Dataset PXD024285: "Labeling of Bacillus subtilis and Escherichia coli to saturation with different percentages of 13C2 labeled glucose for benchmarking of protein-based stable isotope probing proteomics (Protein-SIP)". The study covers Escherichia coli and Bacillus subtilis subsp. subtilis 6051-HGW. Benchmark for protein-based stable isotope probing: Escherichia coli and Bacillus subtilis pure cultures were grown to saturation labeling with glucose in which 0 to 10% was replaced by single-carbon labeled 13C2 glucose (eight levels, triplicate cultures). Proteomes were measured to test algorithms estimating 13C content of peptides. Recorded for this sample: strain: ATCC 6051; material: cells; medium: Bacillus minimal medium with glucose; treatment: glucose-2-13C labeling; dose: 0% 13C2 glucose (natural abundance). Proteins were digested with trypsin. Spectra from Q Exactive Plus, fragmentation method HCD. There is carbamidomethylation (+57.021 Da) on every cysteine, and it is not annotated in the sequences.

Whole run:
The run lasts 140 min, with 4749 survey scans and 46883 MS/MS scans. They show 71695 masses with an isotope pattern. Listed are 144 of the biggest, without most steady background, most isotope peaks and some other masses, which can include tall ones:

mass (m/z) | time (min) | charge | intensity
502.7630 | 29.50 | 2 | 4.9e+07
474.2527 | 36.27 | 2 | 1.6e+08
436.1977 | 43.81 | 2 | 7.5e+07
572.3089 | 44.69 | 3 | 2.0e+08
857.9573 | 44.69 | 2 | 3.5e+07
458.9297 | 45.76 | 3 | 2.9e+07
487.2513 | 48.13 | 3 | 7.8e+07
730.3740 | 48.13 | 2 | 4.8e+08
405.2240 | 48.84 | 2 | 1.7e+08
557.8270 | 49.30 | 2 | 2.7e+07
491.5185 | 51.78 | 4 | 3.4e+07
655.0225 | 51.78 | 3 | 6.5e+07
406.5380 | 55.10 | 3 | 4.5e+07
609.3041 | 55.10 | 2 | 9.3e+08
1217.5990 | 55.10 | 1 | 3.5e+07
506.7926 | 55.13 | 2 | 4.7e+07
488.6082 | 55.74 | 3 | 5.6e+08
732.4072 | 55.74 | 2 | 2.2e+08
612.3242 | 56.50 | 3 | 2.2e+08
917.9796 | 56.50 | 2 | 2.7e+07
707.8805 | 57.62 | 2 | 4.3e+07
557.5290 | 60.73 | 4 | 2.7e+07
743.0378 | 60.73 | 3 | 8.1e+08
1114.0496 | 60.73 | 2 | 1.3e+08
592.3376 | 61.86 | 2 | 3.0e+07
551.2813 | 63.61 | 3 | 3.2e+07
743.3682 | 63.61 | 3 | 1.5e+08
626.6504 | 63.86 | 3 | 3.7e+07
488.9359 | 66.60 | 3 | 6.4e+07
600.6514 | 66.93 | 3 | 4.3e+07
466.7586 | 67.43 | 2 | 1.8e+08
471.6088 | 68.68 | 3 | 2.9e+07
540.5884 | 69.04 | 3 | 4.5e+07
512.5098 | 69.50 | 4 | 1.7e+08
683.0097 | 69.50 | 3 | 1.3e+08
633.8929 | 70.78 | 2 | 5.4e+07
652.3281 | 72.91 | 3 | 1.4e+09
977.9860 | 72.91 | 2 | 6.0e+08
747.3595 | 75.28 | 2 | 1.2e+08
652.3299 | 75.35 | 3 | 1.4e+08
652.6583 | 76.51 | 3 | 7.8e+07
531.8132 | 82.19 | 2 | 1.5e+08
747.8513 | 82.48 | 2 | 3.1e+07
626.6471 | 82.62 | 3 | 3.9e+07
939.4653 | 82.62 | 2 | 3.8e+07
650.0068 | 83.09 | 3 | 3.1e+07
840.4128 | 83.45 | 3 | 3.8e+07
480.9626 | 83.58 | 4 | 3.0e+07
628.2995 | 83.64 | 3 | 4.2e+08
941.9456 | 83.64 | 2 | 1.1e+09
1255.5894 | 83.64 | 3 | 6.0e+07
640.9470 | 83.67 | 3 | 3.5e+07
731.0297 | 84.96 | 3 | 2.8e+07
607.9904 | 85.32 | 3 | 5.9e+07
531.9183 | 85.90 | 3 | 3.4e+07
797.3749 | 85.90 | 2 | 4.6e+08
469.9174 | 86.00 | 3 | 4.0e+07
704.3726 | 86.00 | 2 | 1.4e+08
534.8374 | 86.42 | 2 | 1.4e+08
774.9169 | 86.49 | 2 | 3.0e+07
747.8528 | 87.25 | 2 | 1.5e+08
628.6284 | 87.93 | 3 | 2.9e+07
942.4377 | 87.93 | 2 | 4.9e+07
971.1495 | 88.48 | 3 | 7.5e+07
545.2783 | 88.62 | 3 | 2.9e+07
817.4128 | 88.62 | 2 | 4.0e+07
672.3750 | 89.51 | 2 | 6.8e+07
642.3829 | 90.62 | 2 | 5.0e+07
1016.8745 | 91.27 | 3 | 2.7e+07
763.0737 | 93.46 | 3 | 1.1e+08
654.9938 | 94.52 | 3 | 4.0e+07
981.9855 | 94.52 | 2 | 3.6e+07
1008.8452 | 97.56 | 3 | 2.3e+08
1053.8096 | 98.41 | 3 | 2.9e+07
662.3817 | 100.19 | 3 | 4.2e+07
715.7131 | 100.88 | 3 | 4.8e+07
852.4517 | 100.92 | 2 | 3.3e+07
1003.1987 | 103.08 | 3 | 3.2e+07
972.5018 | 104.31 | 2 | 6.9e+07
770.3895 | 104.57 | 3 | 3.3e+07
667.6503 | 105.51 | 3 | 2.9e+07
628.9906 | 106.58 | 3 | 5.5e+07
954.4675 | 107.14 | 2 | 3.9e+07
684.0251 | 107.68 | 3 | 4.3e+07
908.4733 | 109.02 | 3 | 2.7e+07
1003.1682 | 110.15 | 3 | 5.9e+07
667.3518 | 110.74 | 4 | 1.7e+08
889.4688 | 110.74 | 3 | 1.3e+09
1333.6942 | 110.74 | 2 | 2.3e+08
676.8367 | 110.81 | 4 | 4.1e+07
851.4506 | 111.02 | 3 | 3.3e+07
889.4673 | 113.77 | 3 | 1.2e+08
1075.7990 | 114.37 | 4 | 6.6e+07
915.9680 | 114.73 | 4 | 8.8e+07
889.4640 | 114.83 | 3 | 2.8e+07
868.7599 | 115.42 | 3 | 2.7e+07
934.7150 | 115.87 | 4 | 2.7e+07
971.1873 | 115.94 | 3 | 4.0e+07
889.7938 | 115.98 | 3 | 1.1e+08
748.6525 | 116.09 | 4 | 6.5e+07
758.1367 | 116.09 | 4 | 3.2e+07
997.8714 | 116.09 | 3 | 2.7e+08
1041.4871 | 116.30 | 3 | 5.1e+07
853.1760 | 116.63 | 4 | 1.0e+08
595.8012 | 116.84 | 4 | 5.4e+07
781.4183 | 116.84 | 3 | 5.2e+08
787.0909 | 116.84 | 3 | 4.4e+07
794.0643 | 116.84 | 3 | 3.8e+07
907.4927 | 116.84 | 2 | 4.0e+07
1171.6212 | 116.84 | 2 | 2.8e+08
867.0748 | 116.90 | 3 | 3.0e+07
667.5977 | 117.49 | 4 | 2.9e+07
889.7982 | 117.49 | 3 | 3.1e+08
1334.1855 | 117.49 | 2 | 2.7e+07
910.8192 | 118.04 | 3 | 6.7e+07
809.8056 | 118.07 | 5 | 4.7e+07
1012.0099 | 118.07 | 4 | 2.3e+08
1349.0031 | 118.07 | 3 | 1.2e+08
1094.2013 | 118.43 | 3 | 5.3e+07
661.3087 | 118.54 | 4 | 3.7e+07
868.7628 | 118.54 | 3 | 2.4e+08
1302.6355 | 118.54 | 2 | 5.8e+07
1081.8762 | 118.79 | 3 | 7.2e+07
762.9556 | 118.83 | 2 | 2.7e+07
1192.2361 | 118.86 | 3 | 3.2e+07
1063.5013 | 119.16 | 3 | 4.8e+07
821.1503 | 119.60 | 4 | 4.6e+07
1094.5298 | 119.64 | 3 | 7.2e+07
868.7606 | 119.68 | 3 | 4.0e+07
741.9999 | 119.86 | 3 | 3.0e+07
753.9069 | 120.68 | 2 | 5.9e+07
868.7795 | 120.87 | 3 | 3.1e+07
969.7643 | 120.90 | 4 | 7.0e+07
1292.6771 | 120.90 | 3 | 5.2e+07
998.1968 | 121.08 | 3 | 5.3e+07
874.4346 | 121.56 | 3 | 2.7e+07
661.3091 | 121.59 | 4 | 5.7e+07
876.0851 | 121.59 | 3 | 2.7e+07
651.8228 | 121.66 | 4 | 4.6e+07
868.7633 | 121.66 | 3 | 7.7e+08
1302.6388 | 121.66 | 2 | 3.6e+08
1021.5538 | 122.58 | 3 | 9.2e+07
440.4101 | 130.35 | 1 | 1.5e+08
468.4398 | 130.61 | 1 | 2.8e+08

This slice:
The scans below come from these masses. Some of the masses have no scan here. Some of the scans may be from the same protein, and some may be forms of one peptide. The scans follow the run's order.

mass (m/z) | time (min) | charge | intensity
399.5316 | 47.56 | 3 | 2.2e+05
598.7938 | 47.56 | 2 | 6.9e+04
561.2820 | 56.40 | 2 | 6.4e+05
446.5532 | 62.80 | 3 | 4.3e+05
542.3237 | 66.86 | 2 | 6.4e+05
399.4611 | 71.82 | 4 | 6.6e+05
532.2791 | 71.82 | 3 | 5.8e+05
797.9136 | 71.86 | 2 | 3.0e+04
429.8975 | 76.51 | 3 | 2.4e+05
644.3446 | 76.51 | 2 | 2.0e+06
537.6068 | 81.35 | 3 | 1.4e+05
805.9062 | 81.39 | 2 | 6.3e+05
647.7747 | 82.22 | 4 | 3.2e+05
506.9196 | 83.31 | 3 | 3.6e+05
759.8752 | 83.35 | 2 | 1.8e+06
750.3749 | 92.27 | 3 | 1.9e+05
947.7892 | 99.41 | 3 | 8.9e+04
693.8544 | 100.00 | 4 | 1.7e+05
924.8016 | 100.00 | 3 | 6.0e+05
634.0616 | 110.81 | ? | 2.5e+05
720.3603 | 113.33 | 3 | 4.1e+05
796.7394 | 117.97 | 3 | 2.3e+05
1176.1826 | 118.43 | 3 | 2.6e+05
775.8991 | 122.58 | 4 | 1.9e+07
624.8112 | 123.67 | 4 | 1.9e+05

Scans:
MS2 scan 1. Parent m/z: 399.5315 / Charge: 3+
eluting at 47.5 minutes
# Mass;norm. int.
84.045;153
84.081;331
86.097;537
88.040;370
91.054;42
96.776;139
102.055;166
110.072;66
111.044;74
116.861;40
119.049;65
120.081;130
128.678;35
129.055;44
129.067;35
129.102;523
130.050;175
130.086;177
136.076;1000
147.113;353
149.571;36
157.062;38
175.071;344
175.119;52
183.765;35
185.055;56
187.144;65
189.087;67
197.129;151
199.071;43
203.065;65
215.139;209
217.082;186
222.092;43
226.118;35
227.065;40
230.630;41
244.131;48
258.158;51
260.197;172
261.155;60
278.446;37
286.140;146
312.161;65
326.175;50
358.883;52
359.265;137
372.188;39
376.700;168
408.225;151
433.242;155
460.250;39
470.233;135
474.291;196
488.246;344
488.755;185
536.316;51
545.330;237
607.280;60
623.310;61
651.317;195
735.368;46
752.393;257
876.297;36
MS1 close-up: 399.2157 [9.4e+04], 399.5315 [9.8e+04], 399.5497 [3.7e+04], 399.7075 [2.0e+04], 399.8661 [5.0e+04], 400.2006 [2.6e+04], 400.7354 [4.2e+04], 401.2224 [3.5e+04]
Proposed peptide: DSELTDKFNK
Certainty: very high, 99%
Peak annotations: E-18 immonium 84.05, K-17 immonium 84.08, L/I immonium 86.10, a(1) 88.04, E immonium 102.06, F immonium 120.08, y(1)-18 129.10, y(1)-17 130.09, y(1) 147.11, a(2) 175.07, b(2)-18 185.06, b(2) 203.07, y(2)-17 244.13, y(2) 261.16, y(5)^2 326.18, y(6)^2 376.70, y(3) 408.23, y(7)^2 433.24, y(8)-18^2 488.76, y(4) 536.32, y(6)-17 735.37, y(6) 752.39

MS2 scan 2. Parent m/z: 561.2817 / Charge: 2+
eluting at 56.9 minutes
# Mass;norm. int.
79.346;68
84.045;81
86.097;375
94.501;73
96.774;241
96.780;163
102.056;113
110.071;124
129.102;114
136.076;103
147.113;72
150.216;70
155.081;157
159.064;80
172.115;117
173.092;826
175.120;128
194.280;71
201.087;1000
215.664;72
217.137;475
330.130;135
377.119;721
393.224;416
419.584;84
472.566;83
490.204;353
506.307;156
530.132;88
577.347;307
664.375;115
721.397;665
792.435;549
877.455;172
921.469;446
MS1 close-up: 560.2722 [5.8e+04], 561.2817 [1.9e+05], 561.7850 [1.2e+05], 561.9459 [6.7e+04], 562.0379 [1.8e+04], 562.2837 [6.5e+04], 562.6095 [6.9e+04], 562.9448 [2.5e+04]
Proposed peptide: AEEAGSAIAFR
Certainty: very high, 99%
Peak annotations: E-18 immonium 84.05, L/I immonium 86.10, E immonium 102.06, a(2) 173.09, y(1) 175.12, b(2) 201.09, b(3) 330.13, y(3) 393.22, y(4) 506.31, y(5) 577.35, y(6) 664.38, y(7) 721.40, y(8) 792.44, y(9) 921.47

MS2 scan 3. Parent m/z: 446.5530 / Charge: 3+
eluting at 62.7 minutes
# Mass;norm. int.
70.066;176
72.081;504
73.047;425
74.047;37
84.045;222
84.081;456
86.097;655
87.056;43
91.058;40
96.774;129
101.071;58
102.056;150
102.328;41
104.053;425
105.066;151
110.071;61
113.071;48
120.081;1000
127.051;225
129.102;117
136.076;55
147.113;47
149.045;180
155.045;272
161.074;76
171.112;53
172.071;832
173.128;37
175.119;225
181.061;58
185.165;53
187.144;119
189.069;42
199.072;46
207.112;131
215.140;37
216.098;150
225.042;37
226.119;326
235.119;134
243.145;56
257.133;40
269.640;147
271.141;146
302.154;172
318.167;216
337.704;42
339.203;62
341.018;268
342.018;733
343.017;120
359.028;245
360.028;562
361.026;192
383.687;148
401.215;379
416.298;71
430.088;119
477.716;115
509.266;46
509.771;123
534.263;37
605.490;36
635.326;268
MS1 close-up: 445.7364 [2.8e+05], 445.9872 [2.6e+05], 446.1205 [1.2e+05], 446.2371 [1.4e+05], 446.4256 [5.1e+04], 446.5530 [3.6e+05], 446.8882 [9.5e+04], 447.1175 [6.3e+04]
Proposed peptide: GNVLGMMPHPER
Certainty: very high, 99%
Peak annotations: P immonium 70.07, V immonium 72.08, E-18 immonium 84.05, L/I immonium 86.10, N immonium 87.06, E immonium 102.06, M immonium 104.05, H immonium 110.07, b(2)-17 155.05, b(2) 172.07, y(1) 175.12, a(3) 243.15, y(4)^2 269.64, b(3) 271.14, internal-LGM 302.15, y(5)^2 318.17, y(6)^2 383.69, y(3) 401.22, y(8)^2 477.72, y(9)^2 534.26, y(5) 635.33

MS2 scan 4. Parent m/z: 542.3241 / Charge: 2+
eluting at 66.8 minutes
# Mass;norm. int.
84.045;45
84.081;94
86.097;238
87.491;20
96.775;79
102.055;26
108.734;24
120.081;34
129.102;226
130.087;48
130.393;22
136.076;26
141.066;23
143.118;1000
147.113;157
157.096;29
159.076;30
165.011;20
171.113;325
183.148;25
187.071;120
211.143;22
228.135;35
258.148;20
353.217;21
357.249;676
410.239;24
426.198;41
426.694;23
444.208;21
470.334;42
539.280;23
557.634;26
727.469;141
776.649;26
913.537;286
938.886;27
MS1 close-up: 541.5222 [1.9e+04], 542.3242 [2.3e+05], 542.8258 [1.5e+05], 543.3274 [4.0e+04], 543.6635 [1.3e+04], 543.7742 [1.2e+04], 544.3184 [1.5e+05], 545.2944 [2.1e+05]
Proposed peptide: AVGESVAIPLK
Certainty: very high, 99%
Peak annotations: E-18 immonium 84.05, K-17 immonium 84.08, L/I immonium 86.10, E immonium 102.06, y(1)-18 129.10, y(1)-17 130.09, a(2) 143.12, y(1) 147.11, internal-VG 157.10, internal-GE-28 159.08, b(2) 171.11, internal-IP-28 183.15, internal-GE 187.07, internal-IP 211.14, b(3) 228.14, y(3) 357.25, b(5)-18 426.20, b(5) 444.21, y(4) 470.33, y(7) 727.47, y(9) 913.54

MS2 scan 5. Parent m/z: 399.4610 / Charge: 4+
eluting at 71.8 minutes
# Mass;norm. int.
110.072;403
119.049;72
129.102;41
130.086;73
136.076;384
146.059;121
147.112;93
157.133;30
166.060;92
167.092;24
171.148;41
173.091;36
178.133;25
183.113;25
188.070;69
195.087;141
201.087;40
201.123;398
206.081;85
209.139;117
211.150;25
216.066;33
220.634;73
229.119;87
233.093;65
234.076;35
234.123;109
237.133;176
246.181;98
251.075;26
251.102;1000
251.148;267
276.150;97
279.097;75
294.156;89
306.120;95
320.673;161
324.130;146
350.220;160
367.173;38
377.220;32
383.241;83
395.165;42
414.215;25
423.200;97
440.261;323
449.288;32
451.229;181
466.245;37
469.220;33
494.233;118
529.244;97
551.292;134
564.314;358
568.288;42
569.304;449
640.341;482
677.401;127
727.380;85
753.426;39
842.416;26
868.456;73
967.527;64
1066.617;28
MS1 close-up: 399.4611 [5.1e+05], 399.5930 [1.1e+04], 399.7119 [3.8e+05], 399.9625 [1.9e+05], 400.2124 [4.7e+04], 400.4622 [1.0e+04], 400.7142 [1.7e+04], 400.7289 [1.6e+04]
Proposed peptide: DYIHVVDLAEGHVK
Certainty: very high, 99%
Peak annotations: H immonium 110.07, y(1)-18 129.10, y(1)-17 130.09, Y immonium 136.08, y(1) 147.11, internal-GH-28 167.09, internal-AE-28 173.09, internal-GH 195.09, internal-AE 201.09, internal-DL-28 201.12, internal-HV-28 209.14, y(4)^2 220.63, internal-DL 229.12, internal-HV 237.13, y(2) 246.18, a(2) 251.10, internal-IH 251.15, y(5)-18^2 276.15, b(2) 279.10, internal-GHV 294.16, internal-EGH-18 306.12, y(6)^2 320.67, internal-EGH 324.13, internal-IHV 350.22, y(7)^2 377.22, y(3) 383.24, internal-AEGH 395.17, internal-YIH 414.22, internal-EGHV 423.20, y(4) 440.26, internal-IHVV 449.29, internal-HVVD 451.23, b(4) 529.24, y(5)-18 551.29, y(5) 569.30, y(6) 640.34, b(6) 727.38, y(7) 753.43, b(7) 842.42, y(8) 868.46, y(9) 967.53

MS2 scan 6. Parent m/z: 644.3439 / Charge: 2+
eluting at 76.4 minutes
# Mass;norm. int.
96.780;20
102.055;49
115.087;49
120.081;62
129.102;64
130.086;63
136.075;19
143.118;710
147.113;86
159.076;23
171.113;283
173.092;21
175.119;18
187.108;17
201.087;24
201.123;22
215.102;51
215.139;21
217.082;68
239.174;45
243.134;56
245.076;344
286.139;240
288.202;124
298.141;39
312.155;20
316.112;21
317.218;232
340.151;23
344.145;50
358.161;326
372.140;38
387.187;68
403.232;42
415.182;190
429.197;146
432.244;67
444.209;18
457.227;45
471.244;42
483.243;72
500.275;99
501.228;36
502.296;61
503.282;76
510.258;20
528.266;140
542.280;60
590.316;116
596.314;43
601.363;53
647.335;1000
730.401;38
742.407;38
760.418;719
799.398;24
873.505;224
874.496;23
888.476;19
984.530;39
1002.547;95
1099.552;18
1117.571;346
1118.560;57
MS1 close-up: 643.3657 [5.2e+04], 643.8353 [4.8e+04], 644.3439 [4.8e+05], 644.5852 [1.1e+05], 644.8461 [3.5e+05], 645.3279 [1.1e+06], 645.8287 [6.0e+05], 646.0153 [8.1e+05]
Proposed peptide: AVDELLGSADGLK
Certainty: very high, 99%
Peak annotations: E immonium 102.06, y(1)-18 129.10, y(1)-17 130.09, a(2) 143.12, y(1) 147.11, internal-SA 159.08, b(2) 171.11, internal-VD-28 187.11, internal-VD 215.10, internal-EL-28 215.14, internal-DE-28 217.08, internal-EL 243.13, internal-DE 245.08, b(3) 286.14, y(3) 317.22, internal-DEL-18 340.15, internal-VDE 344.15, internal-DEL 358.16, a(4) 387.19, b(4) 415.18, y(4) 432.24, internal-VDEL 457.23, internal-DELL 471.24, a(5) 500.28, y(5) 503.28, b(5)-18 510.26, b(5) 528.27, y(6) 590.32, y(7) 647.34, y(8)-18 742.41, y(8) 760.42, y(9) 873.51, y(10)-18 984.53, y(10) 1002.55, y(11)-18 1099.55, y(11) 1117.57
Probable co-eluting peptide: AADELEKDGISAEVVDLR, 3+, precursor 644.00. Ions: y(1) 175.12, y(2) 288.20, y(3) 403.23, y(4) 502.30, y(5) 601.36, y(8) 888.48

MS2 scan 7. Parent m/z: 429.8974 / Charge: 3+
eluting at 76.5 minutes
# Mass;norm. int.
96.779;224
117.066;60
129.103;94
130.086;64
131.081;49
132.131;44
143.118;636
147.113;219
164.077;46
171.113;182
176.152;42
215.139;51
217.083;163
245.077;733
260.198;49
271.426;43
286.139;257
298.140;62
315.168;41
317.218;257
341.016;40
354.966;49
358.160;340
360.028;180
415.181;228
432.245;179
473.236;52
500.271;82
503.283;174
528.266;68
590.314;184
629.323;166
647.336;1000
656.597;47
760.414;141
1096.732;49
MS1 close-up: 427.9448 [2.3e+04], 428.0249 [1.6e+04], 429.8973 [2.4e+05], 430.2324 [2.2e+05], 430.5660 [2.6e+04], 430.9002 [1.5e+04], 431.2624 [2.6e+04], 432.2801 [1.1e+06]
Same neutral mass as scan 6, at another charge and at about the same time. Shared peaks include scan 6's b(5), y(1), y(3), y(4), y(5), y(6), y(7) and y(8).
Proposed peptide: AVDELLGSADGLK
Certainty: very high, 99%
Peak annotations: y(1)-18 129.10, y(1)-17 130.09, a(2) 143.12, y(1) 147.11, b(2) 171.11, internal-DE-28 217.08, internal-DE 245.08, y(2) 260.20, b(3) 286.14, y(7)-18^2 315.17, y(3) 317.22, internal-DEL 358.16, b(4) 415.18, y(4) 432.25, a(5) 500.27, y(5) 503.28, b(5) 528.27, y(6) 590.31, y(7)-18 629.32, y(7) 647.34, y(8) 760.41

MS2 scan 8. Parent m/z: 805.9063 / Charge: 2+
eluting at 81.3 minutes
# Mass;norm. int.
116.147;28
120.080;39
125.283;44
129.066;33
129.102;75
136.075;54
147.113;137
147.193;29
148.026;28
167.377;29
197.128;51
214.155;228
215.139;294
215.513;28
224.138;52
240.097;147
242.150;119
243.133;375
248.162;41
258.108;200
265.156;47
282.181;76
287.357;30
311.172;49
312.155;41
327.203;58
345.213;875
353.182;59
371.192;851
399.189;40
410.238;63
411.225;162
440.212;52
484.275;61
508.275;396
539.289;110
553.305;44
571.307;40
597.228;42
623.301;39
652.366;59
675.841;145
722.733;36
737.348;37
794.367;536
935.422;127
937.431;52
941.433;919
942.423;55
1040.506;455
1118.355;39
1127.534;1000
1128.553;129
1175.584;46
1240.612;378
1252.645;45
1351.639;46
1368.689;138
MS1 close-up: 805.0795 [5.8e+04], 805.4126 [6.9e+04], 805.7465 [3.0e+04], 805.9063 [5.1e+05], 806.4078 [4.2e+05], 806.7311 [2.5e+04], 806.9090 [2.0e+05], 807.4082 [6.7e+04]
Proposed peptide: LEQLSVFGNDYPTK
Certainty: very high, 99%
Peak annotations: F immonium 120.08, y(1)-18 129.10, Y immonium 136.08, y(1) 147.11, internal-QL-28 214.16, a(2) 215.14, internal-EQ-18 240.10, internal-QL 242.15, b(2) 243.13, y(2) 248.16, internal-EQ 258.11, y(3)-18 327.20, y(3) 345.21, b(3)-18 353.18, b(3) 371.19, b(4) 484.28, y(4) 508.28, b(5) 571.31, y(5) 623.30, b(6)-18 652.37, y(12)-18^2 675.84, y(6) 737.35, y(7) 794.37, y(8) 941.43, y(9) 1040.51, y(10) 1127.53, y(11) 1240.61, y(12)-17 1351.64, y(12) 1368.69

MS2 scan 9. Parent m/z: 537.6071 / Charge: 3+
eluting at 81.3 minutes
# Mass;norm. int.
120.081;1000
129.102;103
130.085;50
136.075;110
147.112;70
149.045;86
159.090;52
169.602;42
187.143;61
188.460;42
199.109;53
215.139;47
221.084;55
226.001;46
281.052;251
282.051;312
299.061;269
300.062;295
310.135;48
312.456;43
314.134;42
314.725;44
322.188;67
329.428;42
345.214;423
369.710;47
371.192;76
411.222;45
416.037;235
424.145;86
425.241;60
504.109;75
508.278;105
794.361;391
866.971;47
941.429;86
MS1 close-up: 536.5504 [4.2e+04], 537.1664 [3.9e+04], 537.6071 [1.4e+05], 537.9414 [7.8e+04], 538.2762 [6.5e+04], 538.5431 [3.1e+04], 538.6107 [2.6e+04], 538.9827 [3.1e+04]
The same neutral mass as scan 8, at another charge and at about the same time. The peaks in common include that scan's b(3), y(1), y(3), y(4), y(7) and y(8).
Proposed peptide: LEQLSVFGNDYPTK
Certainty: high, 90%
Peak annotations: F immonium 120.08, y(1)-18 129.10, y(1)-17 130.09, Y immonium 136.08, y(1) 147.11, internal-PT 199.11, a(2) 215.14, y(3) 345.21, b(3) 371.19, y(4) 508.28, y(7) 794.36, y(8) 941.43

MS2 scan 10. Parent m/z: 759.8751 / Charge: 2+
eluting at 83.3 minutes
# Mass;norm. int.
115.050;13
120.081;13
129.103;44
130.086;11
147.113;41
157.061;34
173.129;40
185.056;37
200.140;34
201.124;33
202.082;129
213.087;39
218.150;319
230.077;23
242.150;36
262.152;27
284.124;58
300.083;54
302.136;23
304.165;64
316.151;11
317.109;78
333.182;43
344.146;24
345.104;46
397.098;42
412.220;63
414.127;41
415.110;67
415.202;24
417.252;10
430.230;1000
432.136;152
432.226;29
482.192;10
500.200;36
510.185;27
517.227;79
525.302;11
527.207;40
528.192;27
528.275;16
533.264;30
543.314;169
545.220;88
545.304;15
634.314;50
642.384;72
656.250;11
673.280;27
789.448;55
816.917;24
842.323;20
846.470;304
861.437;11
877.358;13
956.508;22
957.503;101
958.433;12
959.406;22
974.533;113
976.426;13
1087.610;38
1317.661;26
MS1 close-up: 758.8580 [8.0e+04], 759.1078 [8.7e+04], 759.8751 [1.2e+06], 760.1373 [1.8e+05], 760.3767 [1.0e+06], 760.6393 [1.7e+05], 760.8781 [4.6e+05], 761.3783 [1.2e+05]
Proposed peptide: SNDDLQGFVIPDAK
Certainty: very high, 99%
Peak annotations: F immonium 120.08, y(1)-18 129.10, y(1)-17 130.09, y(1) 147.11, b(2)-17 185.06, y(2)-18 200.14, y(2)-17 201.12, b(2) 202.08, internal-PD 213.09, y(2) 218.15, internal-ND 230.08, internal-LQ 242.15, internal-PDA 284.12, b(3)-17 300.08, internal-GFV 304.17, y(3)-17 316.15, b(3) 317.11, internal-DDL 344.15, internal-NDD 345.10, y(4)-18 412.22, b(4)-18 414.13, b(4)-17 415.11, internal-GFVI 417.25, y(4) 430.23, b(4) 432.14, internal-QGFV 432.23, a(5) 517.23, y(5)-18 525.30, b(5)-18 527.21, b(5)-17 528.19, y(5) 543.31, b(5) 545.22, y(6) 642.38, b(6)-17 656.25, b(6) 673.28, y(7) 789.45, y(8) 846.47, b(8) 877.36, y(9)-17 957.50, b(9)-18 958.43, b(9)-17 959.41, y(9) 974.53, b(9) 976.43, y(10) 1087.61, y(12) 1317.66

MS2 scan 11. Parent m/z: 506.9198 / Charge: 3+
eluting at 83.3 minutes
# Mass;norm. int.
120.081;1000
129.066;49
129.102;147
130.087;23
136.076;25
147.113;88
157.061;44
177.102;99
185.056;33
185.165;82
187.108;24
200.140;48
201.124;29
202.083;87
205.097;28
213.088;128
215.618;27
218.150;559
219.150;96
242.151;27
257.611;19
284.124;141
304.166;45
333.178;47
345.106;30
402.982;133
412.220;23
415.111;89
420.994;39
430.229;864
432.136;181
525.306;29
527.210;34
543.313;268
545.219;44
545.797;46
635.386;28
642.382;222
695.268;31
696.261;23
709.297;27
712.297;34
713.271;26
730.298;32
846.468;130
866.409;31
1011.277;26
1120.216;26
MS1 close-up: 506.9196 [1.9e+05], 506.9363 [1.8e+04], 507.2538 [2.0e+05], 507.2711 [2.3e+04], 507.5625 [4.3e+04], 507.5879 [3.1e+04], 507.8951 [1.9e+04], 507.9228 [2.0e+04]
Same neutral mass as scan 10, in a different charge state and at about the same time. Shared peaks include scan 10's b(4), b(5), y(1), y(2), y(4), y(5), y(6) and y(8).
Proposed peptide: SNDDLQGFVIPDAK
Certainty: very high, 99%
Peak annotations: F immonium 120.08, y(1)-18 129.10, y(1)-17 130.09, y(1) 147.11, internal-GF-28 177.10, b(2)-17 185.06, y(2)-18 200.14, y(2)-17 201.12, b(2) 202.08, internal-GF 205.10, internal-PD 213.09, y(4)^2 215.62, y(2) 218.15, internal-LQ 242.15, internal-PDA 284.12, internal-GFV 304.17, y(3) 333.18, internal-NDD 345.11, y(4)-18 412.22, b(4)-17 415.11, y(4) 430.23, b(4) 432.14, y(5)-18 525.31, b(5)-18 527.21, y(5) 543.31, b(5) 545.22, y(6) 642.38, b(7)-18 712.30, b(7)-17 713.27, b(7) 730.30, y(8) 846.47

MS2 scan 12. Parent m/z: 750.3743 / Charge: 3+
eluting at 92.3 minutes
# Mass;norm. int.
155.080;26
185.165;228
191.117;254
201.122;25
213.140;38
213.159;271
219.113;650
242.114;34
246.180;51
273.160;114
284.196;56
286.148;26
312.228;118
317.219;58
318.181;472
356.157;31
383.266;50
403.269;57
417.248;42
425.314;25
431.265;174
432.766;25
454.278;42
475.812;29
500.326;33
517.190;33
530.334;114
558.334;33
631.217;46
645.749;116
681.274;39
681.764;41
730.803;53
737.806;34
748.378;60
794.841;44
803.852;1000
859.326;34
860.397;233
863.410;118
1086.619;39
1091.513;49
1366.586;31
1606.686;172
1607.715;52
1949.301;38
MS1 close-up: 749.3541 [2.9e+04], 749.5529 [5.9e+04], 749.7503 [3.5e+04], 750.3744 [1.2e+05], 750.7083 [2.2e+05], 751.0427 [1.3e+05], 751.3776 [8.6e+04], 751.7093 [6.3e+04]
Proposed peptide: FAVIVLPGSNCDIDMYHAVK
Certainty: very high, 99%
Peak annotations: internal-PG 155.08, internal-VI-28 185.17, a(2) 191.12, internal-VI 213.16, b(2) 219.11, internal-PGS 242.11, y(2) 246.18, internal-AVI 284.20, internal-VIV 312.23, y(3) 317.22, b(3) 318.18, internal-PGSN 356.16, internal-AVIV 383.27, a(4) 403.27, internal-VIVL 425.31, b(4) 431.27, y(4) 454.28, b(5) 530.33, internal-PGSNCD 631.22, y(6) 748.38, y(14)-18^2 794.84, y(14)^2 803.85, y(15)^2 860.40, y(7) 863.41, y(9) 1091.51, y(14) 1606.69

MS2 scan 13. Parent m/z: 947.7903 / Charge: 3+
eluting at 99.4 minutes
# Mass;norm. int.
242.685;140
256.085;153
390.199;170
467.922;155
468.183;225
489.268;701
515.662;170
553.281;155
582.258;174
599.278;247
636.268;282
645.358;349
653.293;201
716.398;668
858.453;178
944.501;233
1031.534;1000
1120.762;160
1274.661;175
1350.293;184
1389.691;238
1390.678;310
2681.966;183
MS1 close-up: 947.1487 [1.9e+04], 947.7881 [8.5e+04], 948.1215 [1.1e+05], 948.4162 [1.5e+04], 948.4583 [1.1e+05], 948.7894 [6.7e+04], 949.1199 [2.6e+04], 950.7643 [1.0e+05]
Proposed peptide: ENNQIAFTYGSNIN(+0.98)GSVSDIAGVVNEK
Certainty: high, 90%
Peak annotations: y(3) 390.20, b(4)-18 468.18, y(4) 489.27, b(5)-17 582.26, b(5) 599.28, y(6) 645.36, b(6)-17 653.29, y(7) 716.40, y(9) 944.50, y(10) 1031.53, y(13) 1274.66, y(14) 1389.69

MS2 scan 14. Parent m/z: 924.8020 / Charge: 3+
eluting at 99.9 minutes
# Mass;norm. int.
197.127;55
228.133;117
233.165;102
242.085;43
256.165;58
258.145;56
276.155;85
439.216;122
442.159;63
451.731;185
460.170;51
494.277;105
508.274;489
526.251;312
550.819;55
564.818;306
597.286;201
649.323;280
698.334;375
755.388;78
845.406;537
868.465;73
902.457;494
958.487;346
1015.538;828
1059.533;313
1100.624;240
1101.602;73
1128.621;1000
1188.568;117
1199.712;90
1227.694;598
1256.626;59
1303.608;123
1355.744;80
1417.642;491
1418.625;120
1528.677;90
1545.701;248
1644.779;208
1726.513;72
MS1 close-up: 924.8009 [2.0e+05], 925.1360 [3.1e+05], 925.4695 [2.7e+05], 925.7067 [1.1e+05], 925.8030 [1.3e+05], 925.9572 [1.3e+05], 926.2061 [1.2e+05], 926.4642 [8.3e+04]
Proposed peptide: FICRPVELIVQNDETLFTASYEK
Certainty: very high, 99%
Peak annotations: internal-PV 197.13, internal-VQ 228.13, a(2) 233.17, y(2)-18 258.15, y(2) 276.16, y(3) 439.22, b(7)^2 451.73, internal-NDET 460.17, b(8)^2 508.27, y(4) 526.25, b(9)^2 564.82, y(5) 597.29, y(6) 698.33, b(6)-18 755.39, y(7) 845.41, b(7) 902.46, y(8) 958.49, b(8) 1015.54, y(9) 1059.53, a(9) 1100.62, b(9) 1128.62, y(10) 1188.57, b(10) 1227.69, y(21)^2 1256.63, y(11) 1303.61, b(11) 1355.74, y(12) 1417.64, y(13)-17 1528.68, y(13) 1545.70, y(14) 1644.78

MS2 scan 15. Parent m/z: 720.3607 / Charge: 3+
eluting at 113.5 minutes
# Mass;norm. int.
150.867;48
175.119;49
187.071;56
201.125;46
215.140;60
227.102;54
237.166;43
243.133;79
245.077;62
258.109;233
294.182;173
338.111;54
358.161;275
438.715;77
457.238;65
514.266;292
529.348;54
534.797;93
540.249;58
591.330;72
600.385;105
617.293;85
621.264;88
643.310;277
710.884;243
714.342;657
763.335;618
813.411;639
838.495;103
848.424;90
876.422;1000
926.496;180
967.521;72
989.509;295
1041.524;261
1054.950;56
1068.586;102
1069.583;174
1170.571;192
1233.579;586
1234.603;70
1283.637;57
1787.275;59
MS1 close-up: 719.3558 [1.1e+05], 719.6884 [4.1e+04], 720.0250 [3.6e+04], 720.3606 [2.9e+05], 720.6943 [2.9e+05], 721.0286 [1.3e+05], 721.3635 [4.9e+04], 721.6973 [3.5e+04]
Proposed peptide: SDRFDAAIIEDIVAEGYFK
Certainty: very high, 99%
Peak annotations: internal-DA 187.07, internal-IE-28 215.14, internal-IE 243.13, internal-ED 245.08, internal-DAA 258.11, y(2) 294.18, internal-IED 358.16, b(8)^2 438.72, y(3) 457.24, y(4) 514.27, b(11)^2 617.29, b(5) 621.26, y(5) 643.31, y(6) 714.34, b(7) 763.34, y(7) 813.41, a(8) 848.42, b(8) 876.42, y(8) 926.50, b(9) 989.51, y(9) 1041.52, y(10) 1170.57, b(11) 1233.58, y(11) 1283.64

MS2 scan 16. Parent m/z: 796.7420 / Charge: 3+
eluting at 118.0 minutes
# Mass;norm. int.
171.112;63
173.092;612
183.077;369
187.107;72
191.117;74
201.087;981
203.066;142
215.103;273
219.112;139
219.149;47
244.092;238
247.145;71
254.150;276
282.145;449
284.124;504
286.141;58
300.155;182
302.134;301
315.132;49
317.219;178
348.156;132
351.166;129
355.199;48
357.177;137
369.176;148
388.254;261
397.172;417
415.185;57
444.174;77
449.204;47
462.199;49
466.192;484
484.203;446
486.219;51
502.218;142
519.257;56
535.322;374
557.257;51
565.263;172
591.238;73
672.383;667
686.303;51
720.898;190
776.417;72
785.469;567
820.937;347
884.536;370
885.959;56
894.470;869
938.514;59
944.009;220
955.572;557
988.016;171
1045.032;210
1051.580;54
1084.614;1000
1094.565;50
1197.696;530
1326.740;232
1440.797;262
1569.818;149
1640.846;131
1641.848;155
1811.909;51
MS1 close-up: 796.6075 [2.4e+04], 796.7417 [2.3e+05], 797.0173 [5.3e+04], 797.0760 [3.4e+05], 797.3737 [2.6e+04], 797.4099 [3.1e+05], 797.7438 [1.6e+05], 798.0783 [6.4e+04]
Proposed peptide: EAVDSVFAENEIEAVIHFAGLK
Certainty: very high, 99%
Peak annotations: internal-AV 171.11, a(2) 173.09, b(2)-18 183.08, internal-SV 187.11, internal-FA-28 191.12, b(2) 201.09, internal-DS 203.07, internal-VD 215.10, internal-FA 219.11, internal-VF-28 219.15, internal-EN 244.09, internal-VF 247.15, b(3)-18 282.15, internal-VDS-18 284.12, internal-AVD 286.14, b(3) 300.16, internal-VDS 302.13, internal-AEN 315.13, y(3) 317.22, internal-FAE 348.16, internal-NEI 357.18, y(4) 388.25, b(4)-18 397.17, b(4) 415.19, internal-AENE 444.17, internal-DSVF 449.20, internal-FAEN 462.20, b(5)-18 484.20, internal-ENEI 486.22, b(5) 502.22, y(5) 535.32, y(6) 672.38, y(13)^2 720.90, y(14)-18^2 776.42, y(7) 785.47, y(15)^2 820.94, y(8) 884.54, y(16)-17^2 885.96, y(16)^2 894.47, y(17)^2 944.01, y(9) 955.57, y(19)^2 1045.03, y(10) 1084.61, y(20)^2 1094.57, y(11) 1197.70, y(12) 1326.74, y(13) 1440.80, y(14) 1569.82, y(15) 1640.85, y(15)+i 1641.85

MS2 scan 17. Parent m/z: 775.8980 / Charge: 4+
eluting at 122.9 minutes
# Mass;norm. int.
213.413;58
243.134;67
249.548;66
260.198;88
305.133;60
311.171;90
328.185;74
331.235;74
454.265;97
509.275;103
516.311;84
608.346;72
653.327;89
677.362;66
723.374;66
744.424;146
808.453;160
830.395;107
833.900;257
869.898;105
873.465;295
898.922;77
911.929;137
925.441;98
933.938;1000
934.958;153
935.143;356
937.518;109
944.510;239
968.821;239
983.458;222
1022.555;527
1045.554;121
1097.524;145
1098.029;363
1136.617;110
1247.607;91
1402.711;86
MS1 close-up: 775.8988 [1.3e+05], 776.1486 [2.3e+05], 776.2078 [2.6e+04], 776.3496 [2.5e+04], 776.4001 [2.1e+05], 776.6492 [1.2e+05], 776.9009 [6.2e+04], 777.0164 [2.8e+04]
Proposed peptide: unknown

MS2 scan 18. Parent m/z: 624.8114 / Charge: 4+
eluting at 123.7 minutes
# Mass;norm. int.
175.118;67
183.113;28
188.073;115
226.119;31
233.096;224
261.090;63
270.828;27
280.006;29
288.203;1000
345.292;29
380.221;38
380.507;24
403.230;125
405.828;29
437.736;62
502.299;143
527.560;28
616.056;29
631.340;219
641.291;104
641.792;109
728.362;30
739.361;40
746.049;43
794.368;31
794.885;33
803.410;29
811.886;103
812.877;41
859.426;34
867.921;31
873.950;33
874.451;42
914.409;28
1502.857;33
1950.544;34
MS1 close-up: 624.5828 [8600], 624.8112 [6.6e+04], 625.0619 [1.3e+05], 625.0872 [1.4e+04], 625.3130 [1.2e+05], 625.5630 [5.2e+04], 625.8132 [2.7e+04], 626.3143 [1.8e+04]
Proposed peptide: no peptide assigned

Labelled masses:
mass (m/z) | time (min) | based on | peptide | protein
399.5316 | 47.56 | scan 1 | DSELTDKFNK | artP
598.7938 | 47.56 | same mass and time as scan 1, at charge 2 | DSELTDKFNK | artP
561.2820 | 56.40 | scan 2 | AEEAGSAIAFR | artP
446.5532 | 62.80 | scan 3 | GNVLGMMPHPER | purQ
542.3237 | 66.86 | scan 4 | AVGESVAIPLK | galE
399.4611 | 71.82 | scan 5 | DYIHVVDLAEGHVK | galE
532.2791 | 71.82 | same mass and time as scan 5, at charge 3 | DYIHVVDLAEGHVK | galE
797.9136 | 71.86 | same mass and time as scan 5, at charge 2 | DYIHVVDLAEGHVK | galE
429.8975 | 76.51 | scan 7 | AVDELLGSADGLK | purQ
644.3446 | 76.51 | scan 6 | AVDELLGSADGLK | purQ
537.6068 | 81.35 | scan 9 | LEQLSVFGNDYPTK | galE
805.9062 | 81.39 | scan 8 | LEQLSVFGNDYPTK | galE
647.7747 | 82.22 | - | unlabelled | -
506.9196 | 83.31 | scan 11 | SNDDLQGFVIPDAK | artP
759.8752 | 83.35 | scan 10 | SNDDLQGFVIPDAK | artP
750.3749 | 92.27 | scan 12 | FAVIVLPGSNCDIDMYHAVK | purQ
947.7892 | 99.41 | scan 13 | ENNQIAFTYGSNIN(+0.98)GSVSDIAGVVNEK | purQ
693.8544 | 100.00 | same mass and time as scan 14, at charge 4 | FICRPVELIVQNDETLFTASYEK | purQ
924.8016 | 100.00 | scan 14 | FICRPVELIVQNDETLFTASYEK | purQ
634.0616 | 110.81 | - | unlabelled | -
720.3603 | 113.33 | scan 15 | SDRFDAAIIEDIVAEGYFK | artP
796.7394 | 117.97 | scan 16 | EAVDSVFAENEIEAVIHFAGLK | galE
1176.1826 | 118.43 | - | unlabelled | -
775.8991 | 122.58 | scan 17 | unlabelled | -
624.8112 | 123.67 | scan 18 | unlabelled | -

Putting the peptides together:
- Scans 1, 2, 10, 11 and 15: 4 peptides of Arginine-binding extracellular protein ArtP (artP, P54535). These scans cover residues 178-221 and 223-232 of its 255 residues.
- Scans 3, 6, 7, 12, 13 and 14: 5 peptides of Phosphoribosylformylglycinamidine synthase subunit PurQ (purQ, P12041). These scans cover residues 3-22, 110-132 and 159-210 of its 227 residues.
- Scans 4, 5, 8, 9 and 16: 4 peptides of UDP-glucose 4-epimerase (galE, P55180). These scans cover residues 63-95, 211-224 and 231-244 of its 339 residues.